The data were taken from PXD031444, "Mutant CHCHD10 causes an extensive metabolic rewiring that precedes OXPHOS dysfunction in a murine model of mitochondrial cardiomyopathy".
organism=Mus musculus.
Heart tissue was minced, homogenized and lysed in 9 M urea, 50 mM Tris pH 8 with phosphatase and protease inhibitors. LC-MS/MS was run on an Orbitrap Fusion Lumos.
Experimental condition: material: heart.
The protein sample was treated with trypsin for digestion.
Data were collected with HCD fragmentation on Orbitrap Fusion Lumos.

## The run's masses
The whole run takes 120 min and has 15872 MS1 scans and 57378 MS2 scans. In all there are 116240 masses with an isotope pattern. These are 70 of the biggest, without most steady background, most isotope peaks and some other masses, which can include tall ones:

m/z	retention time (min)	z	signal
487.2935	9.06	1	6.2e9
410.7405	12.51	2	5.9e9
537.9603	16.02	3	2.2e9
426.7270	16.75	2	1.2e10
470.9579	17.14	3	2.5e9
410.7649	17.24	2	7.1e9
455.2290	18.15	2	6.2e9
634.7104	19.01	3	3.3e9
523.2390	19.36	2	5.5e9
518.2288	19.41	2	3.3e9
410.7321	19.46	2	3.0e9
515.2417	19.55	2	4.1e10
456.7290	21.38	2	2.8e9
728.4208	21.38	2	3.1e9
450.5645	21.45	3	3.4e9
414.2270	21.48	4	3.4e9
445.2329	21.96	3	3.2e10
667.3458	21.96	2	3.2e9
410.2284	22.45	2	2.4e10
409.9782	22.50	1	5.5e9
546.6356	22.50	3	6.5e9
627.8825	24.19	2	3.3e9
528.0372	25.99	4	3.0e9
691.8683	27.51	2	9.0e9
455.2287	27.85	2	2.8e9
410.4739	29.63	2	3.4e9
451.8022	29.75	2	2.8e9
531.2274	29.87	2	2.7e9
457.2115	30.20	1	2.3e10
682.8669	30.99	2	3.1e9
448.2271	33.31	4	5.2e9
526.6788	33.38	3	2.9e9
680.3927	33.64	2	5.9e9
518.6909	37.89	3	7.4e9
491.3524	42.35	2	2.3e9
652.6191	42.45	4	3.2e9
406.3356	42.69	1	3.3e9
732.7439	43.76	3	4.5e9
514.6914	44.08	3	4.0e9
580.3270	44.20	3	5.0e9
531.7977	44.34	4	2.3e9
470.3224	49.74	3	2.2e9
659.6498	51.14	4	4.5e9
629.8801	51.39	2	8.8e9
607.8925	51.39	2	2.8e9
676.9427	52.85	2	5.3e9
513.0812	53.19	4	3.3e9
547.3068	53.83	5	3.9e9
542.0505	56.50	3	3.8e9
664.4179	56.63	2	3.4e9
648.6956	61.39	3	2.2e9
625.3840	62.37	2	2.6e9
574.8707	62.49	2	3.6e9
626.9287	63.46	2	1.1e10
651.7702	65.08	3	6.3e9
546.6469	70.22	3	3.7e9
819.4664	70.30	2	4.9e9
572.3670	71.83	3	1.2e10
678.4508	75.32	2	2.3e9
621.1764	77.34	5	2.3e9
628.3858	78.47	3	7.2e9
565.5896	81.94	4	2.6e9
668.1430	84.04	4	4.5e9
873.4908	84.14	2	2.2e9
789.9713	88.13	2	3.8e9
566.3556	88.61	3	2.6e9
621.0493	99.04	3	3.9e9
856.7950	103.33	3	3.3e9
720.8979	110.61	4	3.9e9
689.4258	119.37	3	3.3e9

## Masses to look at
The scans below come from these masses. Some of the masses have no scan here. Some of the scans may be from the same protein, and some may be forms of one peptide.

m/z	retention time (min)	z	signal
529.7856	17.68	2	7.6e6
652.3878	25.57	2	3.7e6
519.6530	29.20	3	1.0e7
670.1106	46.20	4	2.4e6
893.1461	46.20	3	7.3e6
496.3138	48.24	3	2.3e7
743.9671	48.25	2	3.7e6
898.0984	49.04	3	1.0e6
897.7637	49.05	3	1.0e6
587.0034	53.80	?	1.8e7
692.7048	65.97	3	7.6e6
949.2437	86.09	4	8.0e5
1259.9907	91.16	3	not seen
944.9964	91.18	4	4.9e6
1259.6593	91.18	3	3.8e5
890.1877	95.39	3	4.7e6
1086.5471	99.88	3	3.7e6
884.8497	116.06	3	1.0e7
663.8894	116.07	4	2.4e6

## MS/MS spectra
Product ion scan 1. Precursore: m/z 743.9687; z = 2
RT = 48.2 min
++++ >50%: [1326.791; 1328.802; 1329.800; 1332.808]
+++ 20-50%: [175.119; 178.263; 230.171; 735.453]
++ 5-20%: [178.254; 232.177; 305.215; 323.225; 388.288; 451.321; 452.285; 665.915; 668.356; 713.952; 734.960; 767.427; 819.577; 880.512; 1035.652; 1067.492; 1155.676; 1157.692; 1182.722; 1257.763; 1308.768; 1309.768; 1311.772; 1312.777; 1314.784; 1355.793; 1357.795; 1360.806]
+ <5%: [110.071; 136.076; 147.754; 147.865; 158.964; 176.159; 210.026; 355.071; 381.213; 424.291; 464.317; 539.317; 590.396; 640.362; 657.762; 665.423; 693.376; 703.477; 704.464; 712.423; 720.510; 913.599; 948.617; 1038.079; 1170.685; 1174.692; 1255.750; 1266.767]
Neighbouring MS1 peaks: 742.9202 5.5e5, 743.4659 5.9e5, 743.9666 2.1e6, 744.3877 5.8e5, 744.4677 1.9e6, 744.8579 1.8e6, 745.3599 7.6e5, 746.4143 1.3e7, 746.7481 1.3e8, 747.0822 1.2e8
Explained peaks:
y(1)	175.119
y(3)	720.510
y(4)	819.577
y(5)	948.617
y(6)	1035.652
b(1)	452.285
b(2)	539.317
b(3)	668.356
b(4)	767.427
b(5)	880.512
y(2)-NH3	590.396
y(3)-NH3	703.477
a(1)	424.291
a(3)	640.362
parent-H2O 2+	734.960
parent-NH3 2+	735.453
cleaved tag	305.215
Peptide call: [TMTpro]-FSEVLK[TMTpro]R
Confidence in the match: firm, 99%
Competing matches: none found
Source protein: Creatine kinase B-type (Ckb, Q04447)

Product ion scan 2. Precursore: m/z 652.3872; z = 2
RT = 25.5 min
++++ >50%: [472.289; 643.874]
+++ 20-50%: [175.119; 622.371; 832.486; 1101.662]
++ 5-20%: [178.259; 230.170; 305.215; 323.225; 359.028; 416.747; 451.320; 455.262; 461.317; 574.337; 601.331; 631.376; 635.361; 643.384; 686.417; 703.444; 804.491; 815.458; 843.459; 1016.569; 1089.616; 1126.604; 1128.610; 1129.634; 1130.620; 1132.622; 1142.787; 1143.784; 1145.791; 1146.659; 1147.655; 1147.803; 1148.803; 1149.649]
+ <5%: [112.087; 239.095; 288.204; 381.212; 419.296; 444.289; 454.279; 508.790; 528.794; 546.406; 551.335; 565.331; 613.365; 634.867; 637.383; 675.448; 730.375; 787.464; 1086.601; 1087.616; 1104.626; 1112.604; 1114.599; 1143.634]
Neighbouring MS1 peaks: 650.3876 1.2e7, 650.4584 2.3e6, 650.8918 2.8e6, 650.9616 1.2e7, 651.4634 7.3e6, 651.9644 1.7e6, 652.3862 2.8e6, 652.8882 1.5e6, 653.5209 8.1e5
Explained peaks:
y(1)	175.119
y(2)	288.204
y(4)	472.289
y(5)	601.331
y(6)	730.375
y(7)	843.459
b(1)	461.317
b(3)	703.444
b(4)	832.486
b(4) 2+	416.747
b(6)	1016.569
b(6) 2+	508.790
b(7) 2+	565.331
y(4)-H2O	454.279
y(4)-NH3	455.262
b(3)-NH3	686.417
b(4)-NH3	815.458
a(2)	546.406
a(3)	675.448
a(4)	804.491
parent-H2O 2+	643.384
parent-NH3 2+	643.874
R-NH3 immonium	112.087
cleaved tag	305.215
Peptide call: [TMTpro]-RLEEPSLR
Confidence in the match: firm, 99%
Competing matches: none found
Source protein: Dynamin-1-like protein (Dnm1l, Q8K1M6)

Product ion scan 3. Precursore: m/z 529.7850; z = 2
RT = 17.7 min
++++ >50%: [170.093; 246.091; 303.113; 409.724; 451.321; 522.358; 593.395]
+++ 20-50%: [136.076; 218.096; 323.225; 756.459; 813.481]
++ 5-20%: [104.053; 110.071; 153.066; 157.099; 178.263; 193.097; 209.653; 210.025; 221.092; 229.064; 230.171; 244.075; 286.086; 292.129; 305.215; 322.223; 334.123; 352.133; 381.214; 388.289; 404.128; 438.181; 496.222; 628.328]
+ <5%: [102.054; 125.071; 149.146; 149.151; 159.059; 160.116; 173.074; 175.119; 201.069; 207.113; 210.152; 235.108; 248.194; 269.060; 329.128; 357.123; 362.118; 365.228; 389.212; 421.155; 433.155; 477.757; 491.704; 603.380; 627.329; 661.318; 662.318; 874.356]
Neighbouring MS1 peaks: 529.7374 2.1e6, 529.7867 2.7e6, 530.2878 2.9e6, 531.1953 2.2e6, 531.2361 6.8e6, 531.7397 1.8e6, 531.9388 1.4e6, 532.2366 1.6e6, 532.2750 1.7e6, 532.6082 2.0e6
Explained peaks:
y(1)	451.321
y(2)	522.358
y(3)	593.395
y(4)	756.459
y(5)	813.481
b(2)	246.091
b(3)	303.113
b(2)-NH3	229.064
b(3)-NH3	286.086
a(2)	218.096
int(GY-CO)	193.097
int(YA-CO)	207.113
int(GY)	221.092
int(YA)	235.108
int(GYA)	292.129
int(MGY)	352.133
M immonium	104.053
Y immonium	136.076
cleaved tag	305.215
Peptide call: NMGYAAK[TMTpro]
Confidence in the match: firm, 98%
Competing matches: none found
Source protein: Charged multivesicular body protein 4b (Chmp4b, Q9D8B3)

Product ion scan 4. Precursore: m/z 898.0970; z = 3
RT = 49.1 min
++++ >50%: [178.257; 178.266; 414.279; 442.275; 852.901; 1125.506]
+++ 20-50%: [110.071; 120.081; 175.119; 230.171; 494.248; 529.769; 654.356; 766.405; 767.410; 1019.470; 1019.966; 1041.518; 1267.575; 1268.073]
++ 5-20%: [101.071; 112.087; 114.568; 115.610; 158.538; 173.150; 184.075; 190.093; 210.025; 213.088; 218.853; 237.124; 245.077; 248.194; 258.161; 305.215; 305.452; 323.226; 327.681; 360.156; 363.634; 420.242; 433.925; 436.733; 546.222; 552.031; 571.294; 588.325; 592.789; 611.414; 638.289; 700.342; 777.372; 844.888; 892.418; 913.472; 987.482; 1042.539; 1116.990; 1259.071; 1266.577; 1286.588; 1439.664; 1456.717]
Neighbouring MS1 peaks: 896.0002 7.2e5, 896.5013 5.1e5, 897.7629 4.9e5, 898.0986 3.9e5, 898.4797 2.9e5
Explained peaks:
y(1)	175.119
y(4)	588.325
y(14) 2+	852.901
y(17) 2+	1019.470
y(19) 2+	1125.506
b(1)	442.275
b(3)	654.356
b(3) 2+	327.681
b(5) 2+	436.733
b(6)	987.482
b(6) 2+	494.248
b(7) 2+	529.769
b(9) 2+	638.289
b(17) 2+	1116.990
b(19) 2+	1259.071
y(4)-NH3	571.294
y(5)-NH3	700.342
y(8)-NH3	1041.518
y(10)-NH3	1286.588
y(12)-NH3	1456.717
a(1)	414.279
int(PD)	213.088
int(PDF)	360.156
int(PDFAD)	546.222
Q immonium	101.071
H immonium	110.071
R-NH3 immonium	112.087
F immonium	120.081
cleaved tag	305.215
y(17) 2+ iso1	1019.966
Peptide call: [TMTpro]-HPDFADAC[Carbamidomethyl]GLMNNNIEEQRR via the M+1 peak
Confidence in the match: good, 90%
Competing matches: none found
Source protein: Dynamin-1-like protein (Dnm1l, Q8K1M6)

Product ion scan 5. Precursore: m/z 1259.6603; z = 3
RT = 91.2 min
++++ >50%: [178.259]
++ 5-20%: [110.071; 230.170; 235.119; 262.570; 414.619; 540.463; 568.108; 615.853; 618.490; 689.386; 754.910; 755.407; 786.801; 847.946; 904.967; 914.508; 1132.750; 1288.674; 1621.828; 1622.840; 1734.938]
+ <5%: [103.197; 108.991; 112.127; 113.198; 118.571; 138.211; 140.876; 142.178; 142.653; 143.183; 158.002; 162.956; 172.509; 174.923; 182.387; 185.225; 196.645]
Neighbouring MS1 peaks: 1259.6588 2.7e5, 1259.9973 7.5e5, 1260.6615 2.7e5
Explained peaks:
y(9)	914.508
y(12)	1288.674
y(15)	1621.828
y(16)	1734.938
b(5) 2+	615.853
b(6) 2+	689.386
b(7) 2+	754.910
b(8) 2+	847.946
b(9) 2+	904.967
H immonium	110.071
b(7) 2+ iso1	755.407
y(15) iso1	1622.840
Peptide call: [TMTpro]-SK[TMTpro]NYEFMWNPHLGYILTC[Carbamidomethyl]PSNLGTGLR
Confidence in the match: good, 90%
Competing matches: none found
Source protein: Creatine kinase B-type (Ckb, Q04447)

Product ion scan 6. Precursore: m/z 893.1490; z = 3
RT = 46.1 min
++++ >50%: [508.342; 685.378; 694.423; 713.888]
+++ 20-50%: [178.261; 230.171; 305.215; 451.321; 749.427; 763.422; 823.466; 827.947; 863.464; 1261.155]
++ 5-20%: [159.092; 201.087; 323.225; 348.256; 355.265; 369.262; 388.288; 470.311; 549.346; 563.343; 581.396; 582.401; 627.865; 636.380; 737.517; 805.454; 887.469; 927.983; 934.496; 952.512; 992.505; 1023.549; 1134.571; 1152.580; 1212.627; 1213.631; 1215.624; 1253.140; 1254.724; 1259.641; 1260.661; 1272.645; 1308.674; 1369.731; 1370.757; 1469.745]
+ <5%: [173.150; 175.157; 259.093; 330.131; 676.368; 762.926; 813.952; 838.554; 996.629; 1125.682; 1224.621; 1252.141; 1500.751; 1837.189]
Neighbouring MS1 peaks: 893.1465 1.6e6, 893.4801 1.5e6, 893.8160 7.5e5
Explained peaks:
y(1)	451.321
y(2)	508.342
y(3)	694.423
y(4)	823.466
y(5)	952.512
y(6)	1023.549
y(7)	1152.580
y(9)	1308.674
b(1)	737.517
b(1) 2+	369.262
b(3) 2+	470.311
b(4)	996.629
b(5)	1125.682
b(5) 2+	563.343
b(6)	1254.724
b(6) 2+	627.865
b(7) 2+	685.378
b(8) 2+	713.888
b(9) 2+	763.422
b(10) 2+	827.947
b(11) 2+	863.464
b(12) 2+	927.983
b(13) 2+	992.505
y(4)-H2O	805.454
y(5)-H2O	934.496
y(7)-H2O	1134.571
b(7)-H2O 2+	676.368
parent-NH3 3+	887.469
int(EA)	201.087
int(EE)	259.093
int(EAE)	330.131
W immonium	159.092
cleaved tag	305.215
Peptide call: [TMTpro]-K[TMTpro]TTGEEN[Deamidated]GVEAEEWGK[TMTpro]
Confidence in the match: firm, 99%
Competing matches: none found
Source protein: Dynamin-1-like protein (Dnm1l, Q8K1M6)

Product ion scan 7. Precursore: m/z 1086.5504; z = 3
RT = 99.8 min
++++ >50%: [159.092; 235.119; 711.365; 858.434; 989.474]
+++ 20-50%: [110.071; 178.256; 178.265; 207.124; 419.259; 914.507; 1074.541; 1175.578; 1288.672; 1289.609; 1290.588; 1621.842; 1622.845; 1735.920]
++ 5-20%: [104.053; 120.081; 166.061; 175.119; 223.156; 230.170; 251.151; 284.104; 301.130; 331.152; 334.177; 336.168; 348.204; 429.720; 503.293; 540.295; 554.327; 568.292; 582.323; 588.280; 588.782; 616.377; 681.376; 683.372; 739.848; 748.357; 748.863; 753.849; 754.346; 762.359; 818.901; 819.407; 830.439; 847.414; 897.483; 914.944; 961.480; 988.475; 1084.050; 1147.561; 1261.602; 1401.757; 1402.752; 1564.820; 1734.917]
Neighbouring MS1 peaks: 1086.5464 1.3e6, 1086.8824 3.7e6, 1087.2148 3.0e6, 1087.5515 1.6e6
Against scan 5, this peptide measures about 519.33 Da lighter. Shared peaks include that scan's y(9), y(12), y(15) and y(16).
Explained peaks:
y(1)	175.119
y(5)	503.293
y(6)	616.377
y(9)	914.507
y(10)	1074.541
y(11)	1175.578
y(12)	1288.672
y(13)	1401.757
y(14)	1564.820
y(15)	1621.842
y(16)	1734.917
b(1)	419.259
b(2)	582.323
b(3)	711.365
b(4)	858.434
b(5)	989.474
b(7)	1289.609
b(9) 2+	762.359
b(10) 2+	818.901
b(11) 2+	847.414
y(9)-NH3	897.483
b(9)-NH3 2+	753.849
a(2)	554.327
a(3)	683.372
a(4)	830.439
a(5)	961.480
a(7)	1261.602
int(PH-CO)	207.124
int(HL-CO)	223.156
int(PH)	235.119
int(HL)	251.151
int(WN)	301.130
int(LGY)	334.177
int(PHL)	348.204
int(PHLGY)	568.292
int(PHLGYI)	681.376
M immonium	104.053
H immonium	110.071
F immonium	120.081
W immonium	159.092
b(9)-NH3 2+ iso1	754.346
b(10) 2+ iso1	819.407
y(13) iso1	1402.752
y(15) iso1	1622.845
y(16) iso1	1735.920
Peptide call: [TMTpro]-NYEFMWNPHLGYILTC[Carbamidomethyl]PSNLGTGLR
Confidence in the match: firm, 99%
Competing matches: none found
Source protein: Creatine kinase B-type (Ckb, Q04447)

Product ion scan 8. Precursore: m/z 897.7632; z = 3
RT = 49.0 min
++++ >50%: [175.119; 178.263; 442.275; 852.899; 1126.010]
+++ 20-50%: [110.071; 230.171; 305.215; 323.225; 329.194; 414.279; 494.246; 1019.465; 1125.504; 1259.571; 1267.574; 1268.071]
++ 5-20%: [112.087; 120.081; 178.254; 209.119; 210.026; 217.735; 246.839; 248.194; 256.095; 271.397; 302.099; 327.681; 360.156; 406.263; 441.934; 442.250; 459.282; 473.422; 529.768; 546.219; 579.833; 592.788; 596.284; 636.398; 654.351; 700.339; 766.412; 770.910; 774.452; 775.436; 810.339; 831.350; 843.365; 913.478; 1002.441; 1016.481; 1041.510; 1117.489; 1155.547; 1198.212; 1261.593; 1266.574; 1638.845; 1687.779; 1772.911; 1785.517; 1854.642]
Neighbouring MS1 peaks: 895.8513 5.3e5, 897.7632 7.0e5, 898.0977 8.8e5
Explained peaks:
y(1)	175.119
y(3)	459.282
y(14) 2+	852.899
y(17) 2+	1019.465
y(19) 2+	1125.504
b(1)	442.275
b(3)	654.351
b(3) 2+	327.681
b(6) 2+	494.246
b(7) 2+	529.768
y(3)-NH3	442.250
y(5)-NH3	700.339
y(8)-NH3	1041.510
y(9)-NH3	1155.547
y(14)-NH3	1687.779
a(1)	414.279
int(PDF)	360.156
int(PDFAD)	546.219
H immonium	110.071
R-NH3 immonium	112.087
F immonium	120.081
cleaved tag	305.215
y(19) 2+ iso1	1126.010
Peptide call: [TMTpro]-HPDFADAC[Carbamidomethyl]GLMNNNIEEQRR
Confidence in the match: good, 90%
Competing matches: none found
Source protein: Dynamin-1-like protein (Dnm1l, Q8K1M6)

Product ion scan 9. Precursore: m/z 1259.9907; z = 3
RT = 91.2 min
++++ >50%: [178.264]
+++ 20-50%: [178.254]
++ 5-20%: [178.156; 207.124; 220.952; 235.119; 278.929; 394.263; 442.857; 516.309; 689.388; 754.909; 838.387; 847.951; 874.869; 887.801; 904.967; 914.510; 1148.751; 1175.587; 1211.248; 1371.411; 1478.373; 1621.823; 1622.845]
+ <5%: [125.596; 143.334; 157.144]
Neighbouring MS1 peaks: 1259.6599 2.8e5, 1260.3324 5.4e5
Explained peaks:
y(9)	914.510
y(11)	1175.587
y(15)	1621.823
b(6) 2+	689.388
b(7) 2+	754.909
b(8) 2+	847.951
b(9) 2+	904.967
Peptide call: [TMTpro]-SK[TMTpro]NYEFMWNPHLGYILTC[Carbamidomethyl]PSNLGTGLR via the M+1 peak
Confidence in the match: good, 85%
Competing matches: something else [speculative, 15%]
Source protein: Creatine kinase B-type (Ckb, Q04447)

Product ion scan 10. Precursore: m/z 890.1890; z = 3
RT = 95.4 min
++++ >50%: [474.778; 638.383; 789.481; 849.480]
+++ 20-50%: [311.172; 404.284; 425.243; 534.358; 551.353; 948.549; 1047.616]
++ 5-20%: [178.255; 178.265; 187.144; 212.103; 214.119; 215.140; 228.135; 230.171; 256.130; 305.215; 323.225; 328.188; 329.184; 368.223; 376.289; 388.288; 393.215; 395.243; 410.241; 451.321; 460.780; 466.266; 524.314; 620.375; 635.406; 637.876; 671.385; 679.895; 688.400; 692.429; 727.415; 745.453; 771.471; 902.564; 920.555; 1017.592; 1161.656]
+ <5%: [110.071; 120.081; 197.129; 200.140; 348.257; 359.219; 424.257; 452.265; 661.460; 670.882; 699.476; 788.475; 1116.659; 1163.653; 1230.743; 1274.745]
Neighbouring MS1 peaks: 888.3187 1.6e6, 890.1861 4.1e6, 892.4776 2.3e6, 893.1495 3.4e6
Explained peaks:
y(1)	451.321
b(1)	404.284
b(2)	551.353
b(3)	638.383
b(5)	849.480
b(6)	948.549
b(7)	1047.616
b(8)	1161.656
b(9)	1274.745
y(2)-H2O	534.358
y(3)-CH4SO	635.406
y(4)-CH4SO	692.429
y(5)-CH4SO	789.481
y(6)-CH4SO	902.564
y(6)-H2O 2+	474.778
y(7)-CH4SO	1017.592
y(8)-CH4SO	1116.659
b(3)-H2O	620.375
a(1)	376.289
a(6)	920.555
int(LT-CO)	187.144
int(LT-H2O)	197.129
int(NL-CO)	200.140
int(PN)	212.103
int(NV)	214.119
int(LT)	215.140
int(NL)	228.135
int(PNV)	311.172
int(LVD)	328.188
int(NLT)	329.184
int(PNVV)	410.241
int(VDLP)	425.243
F immonium	120.081
cleaved tag	305.215
Peptide call: [TMTpro]-VFSPNVVNLTLVDLPGM[Oxidation]TK[TMTpro]
Confidence in the match: good, 90%
Competing matches: none found
Source protein: Dynamin-1-like protein (Dnm1l, Q8K1M6)

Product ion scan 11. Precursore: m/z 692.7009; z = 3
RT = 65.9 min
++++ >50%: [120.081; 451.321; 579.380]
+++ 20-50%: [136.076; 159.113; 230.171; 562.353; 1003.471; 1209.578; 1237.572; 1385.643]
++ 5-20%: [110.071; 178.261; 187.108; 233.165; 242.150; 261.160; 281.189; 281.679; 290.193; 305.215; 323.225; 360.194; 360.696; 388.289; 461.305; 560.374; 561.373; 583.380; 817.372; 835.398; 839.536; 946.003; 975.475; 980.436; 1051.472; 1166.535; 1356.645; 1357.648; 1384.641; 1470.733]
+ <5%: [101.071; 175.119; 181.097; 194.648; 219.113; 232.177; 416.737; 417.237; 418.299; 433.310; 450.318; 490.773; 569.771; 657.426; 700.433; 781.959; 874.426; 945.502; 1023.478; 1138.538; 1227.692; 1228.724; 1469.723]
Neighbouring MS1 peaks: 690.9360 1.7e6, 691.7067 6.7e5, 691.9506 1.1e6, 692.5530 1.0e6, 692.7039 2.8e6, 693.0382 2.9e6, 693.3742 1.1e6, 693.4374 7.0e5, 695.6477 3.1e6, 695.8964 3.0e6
Explained peaks:
y(1)	451.321
y(2)	579.380
y(2) 2+	290.193
y(4)	839.536
y(13) 2+	945.502
b(2)	187.108
b(8)	874.426
b(9)	1003.471
b(10)	1166.535
b(11)	1237.572
b(12)	1384.641
y(1)-H2O	433.310
y(2)-H2O	561.373
y(2)-NH3	562.353
y(2)-NH3 2+	281.679
a(2)	159.113
a(9)	975.475
a(10)	1138.538
a(11)	1209.578
a(12)	1356.645
int(AF)	219.113
int(FL-CO)	233.165
int(LQ)	242.150
int(FL)	261.160
Q immonium	101.071
F immonium	120.081
Y immonium	136.076
cleaved tag	305.215
y(13) 2+ iso1	946.003
a(12) iso1	1357.648
b(12) iso1	1385.643
Peptide call: SVTDSIRDEYAFLQK[TMTpro]
Confidence in the match: firm, 99%
Competing matches: none found
Source protein: Dynamin-1-like protein (Dnm1l, Q8K1M6)

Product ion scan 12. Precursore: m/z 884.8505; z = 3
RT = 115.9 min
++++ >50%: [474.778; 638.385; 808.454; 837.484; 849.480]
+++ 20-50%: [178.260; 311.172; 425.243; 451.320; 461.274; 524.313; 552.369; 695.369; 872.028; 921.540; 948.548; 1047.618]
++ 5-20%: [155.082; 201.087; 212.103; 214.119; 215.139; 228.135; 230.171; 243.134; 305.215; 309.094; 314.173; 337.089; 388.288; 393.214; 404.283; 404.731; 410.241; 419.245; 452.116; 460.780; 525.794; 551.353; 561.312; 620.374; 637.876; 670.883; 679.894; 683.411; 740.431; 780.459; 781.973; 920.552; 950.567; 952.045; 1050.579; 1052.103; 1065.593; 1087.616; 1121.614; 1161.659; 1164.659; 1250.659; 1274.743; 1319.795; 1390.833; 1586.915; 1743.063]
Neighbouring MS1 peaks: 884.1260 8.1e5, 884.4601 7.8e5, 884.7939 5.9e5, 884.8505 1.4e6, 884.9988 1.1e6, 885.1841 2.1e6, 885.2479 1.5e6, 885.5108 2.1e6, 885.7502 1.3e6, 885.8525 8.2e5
Compared with scan 10, the neutral mass is about 16.02 Da lighter. The peaks in common include that scan's b(2), b(3), b(5), b(6), b(7), b(8), b(9) and y(1).
Explained peaks:
y(1)	451.320
y(2)	552.369
y(3)	683.411
y(4)	740.431
y(5)	837.484
y(5) 2+	419.245
y(6)	950.567
y(7)	1065.593
y(8)	1164.659
b(1)	404.283
b(2)	551.353
b(3)	638.385
b(5)	849.480
b(6)	948.548
b(7)	1047.618
b(8)	1161.659
b(9)	1274.743
y(5)-H2O 2+	410.241
b(3)-H2O	620.374
a(6)	920.552
int(PG)	155.082
int(PN)	212.103
int(NV)	214.119
int(LT)	215.139
int(NL)	228.135
int(PNV)	311.172
int(VDLP)	425.243
cleaved tag	305.215
Peptide call: [TMTpro]-VFSPNVVNLTLVDLPGMTK[TMTpro]
Confidence in the match: firm, 99%
Competing matches: none found
Source protein: Dynamin-1-like protein (Dnm1l, Q8K1M6)

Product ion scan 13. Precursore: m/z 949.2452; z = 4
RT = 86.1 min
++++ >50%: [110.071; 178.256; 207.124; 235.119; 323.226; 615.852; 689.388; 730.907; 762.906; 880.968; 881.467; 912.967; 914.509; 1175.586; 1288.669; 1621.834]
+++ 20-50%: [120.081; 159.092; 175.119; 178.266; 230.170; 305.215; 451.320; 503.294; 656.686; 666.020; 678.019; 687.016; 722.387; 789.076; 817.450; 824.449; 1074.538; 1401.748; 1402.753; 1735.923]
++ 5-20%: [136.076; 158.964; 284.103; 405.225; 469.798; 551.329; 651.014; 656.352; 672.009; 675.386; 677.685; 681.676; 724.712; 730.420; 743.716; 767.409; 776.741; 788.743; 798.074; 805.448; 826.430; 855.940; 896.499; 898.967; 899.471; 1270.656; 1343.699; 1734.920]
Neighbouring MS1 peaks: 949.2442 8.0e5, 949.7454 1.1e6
Explained peaks:
y(1)	175.119
y(5)	503.294
y(7)	730.420
y(8)	817.450
y(9)	914.509
y(10)	1074.538
y(11)	1175.586
y(12)	1288.669
y(13)	1401.748
y(15)	1621.834
y(16)	1734.920
b(3) 2+	469.798
b(4) 2+	551.329
b(5) 2+	615.852
b(6) 2+	689.388
b(7) 2+	762.906
b(8) 2+	855.940
b(9) 2+	912.967
b(11) 3+	687.016
b(12) 3+	724.712
b(13) 3+	743.716
b(14) 3+	798.074
y(9)-H2O	896.499
y(12)-H2O	1270.656
int(PH-CO)	207.124
int(PH)	235.119
int(PHLG)	405.225
H immonium	110.071
F immonium	120.081
Y immonium	136.076
W immonium	159.092
cleaved tag	305.215
y(13) iso1	1402.753
y(16) iso1	1735.923
Peptide call: [TMTpro]-SK[TMTpro]NYEFM[Oxidation]WNPHLGYILTC[Carbamidomethyl]PSNLGTGLR via the M+1 peak
Confidence in the match: good, 95%
Competing matches: none found
Source protein: Creatine kinase B-type (Ckb, Q04447)

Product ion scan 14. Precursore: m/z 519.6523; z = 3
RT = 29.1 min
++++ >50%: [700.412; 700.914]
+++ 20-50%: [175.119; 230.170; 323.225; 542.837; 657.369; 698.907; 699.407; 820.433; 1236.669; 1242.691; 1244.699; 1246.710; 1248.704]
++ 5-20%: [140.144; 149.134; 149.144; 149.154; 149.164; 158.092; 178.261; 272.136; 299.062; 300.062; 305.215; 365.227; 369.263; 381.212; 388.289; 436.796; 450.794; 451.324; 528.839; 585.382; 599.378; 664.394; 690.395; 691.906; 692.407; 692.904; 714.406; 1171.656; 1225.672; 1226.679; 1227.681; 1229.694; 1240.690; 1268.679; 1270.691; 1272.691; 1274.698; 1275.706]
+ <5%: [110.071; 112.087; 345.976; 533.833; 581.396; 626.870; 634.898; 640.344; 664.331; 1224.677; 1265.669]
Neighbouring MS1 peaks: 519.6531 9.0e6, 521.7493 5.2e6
Explained peaks:
y(1)	175.119
y(6)	657.369
y(7)	820.433
b(1) 2+	369.263
b(2) 2+	450.794
b(4) 2+	542.837
b(5) 2+	599.378
b(6) 2+	634.898
y(1)-NH3	158.092
y(2)-NH3	272.136
y(6)-NH3	640.344
b(4)-H2O 2+	533.833
R-NH3 immonium	112.087
cleaved tag	305.215
Peptide call: [TMTpro]-K[TMTpro]YPSLANR
Confidence in the match: firm, 99%
Competing matches: none found
Source protein: Dynamin-1-like protein (Dnm1l, Q8K1M6)

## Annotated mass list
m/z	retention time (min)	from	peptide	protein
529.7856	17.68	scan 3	NMGYAAK[TMTpro]	Chmp4b
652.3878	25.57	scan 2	[TMTpro]-RLEEPSLR	Dnm1l
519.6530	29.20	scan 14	[TMTpro]-K[TMTpro]YPSLANR	Dnm1l
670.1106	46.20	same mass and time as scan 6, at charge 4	[TMTpro]-K[TMTpro]TTGEEN[Deamidated]GVEAEEWGK[TMTpro]	Dnm1l
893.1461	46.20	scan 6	[TMTpro]-K[TMTpro]TTGEEN[Deamidated]GVEAEEWGK[TMTpro]	Dnm1l
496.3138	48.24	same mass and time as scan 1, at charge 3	[TMTpro]-FSEVLK[TMTpro]R	Ckb
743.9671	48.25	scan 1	[TMTpro]-FSEVLK[TMTpro]R	Ckb
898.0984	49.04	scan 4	[TMTpro]-HPDFADAC[Carbamidomethyl]GLMNNNIEEQRR via the M+1 peak	Dnm1l
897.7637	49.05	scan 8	[TMTpro]-HPDFADAC[Carbamidomethyl]GLMNNNIEEQRR	Dnm1l
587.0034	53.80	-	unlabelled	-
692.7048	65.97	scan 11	SVTDSIRDEYAFLQK[TMTpro]	Dnm1l
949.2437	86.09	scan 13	[TMTpro]-SK[TMTpro]NYEFM[Oxidation]WNPHLGYILTC[Carbamidomethyl]PSNLGTGLR via the M+1 peak	Ckb
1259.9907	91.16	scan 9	[TMTpro]-SK[TMTpro]NYEFMWNPHLGYILTC[Carbamidomethyl]PSNLGTGLR via the M+1 peak	Ckb
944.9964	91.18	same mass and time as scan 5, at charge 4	[TMTpro]-SK[TMTpro]NYEFMWNPHLGYILTC[Carbamidomethyl]PSNLGTGLR	Ckb
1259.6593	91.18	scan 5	[TMTpro]-SK[TMTpro]NYEFMWNPHLGYILTC[Carbamidomethyl]PSNLGTGLR	Ckb
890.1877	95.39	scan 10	[TMTpro]-VFSPNVVNLTLVDLPGM[Oxidation]TK[TMTpro]	Dnm1l
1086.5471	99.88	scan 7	[TMTpro]-NYEFMWNPHLGYILTC[Carbamidomethyl]PSNLGTGLR	Ckb
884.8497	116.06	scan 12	[TMTpro]-VFSPNVVNLTLVDLPGMTK[TMTpro]	Dnm1l
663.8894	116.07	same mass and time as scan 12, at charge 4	[TMTpro]-VFSPNVVNLTLVDLPGMTK[TMTpro]	Dnm1l

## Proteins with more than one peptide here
- Scans 1, 5, 7, 9 and 13: 3 peptides of Creatine kinase B-type (Ckb, Q04447). These scans cover residues 266-292 and 308-314 of its 381 residues.
- Scans 2, 4, 6, 8, 10, 11, 12 and 14: 6 peptides of Dynamin-1-like protein (Dnm1l, Q8K1M6). These scans cover residues 77-92, 134-152, 257-279, 423-430 and 498-517 of its 736 residues.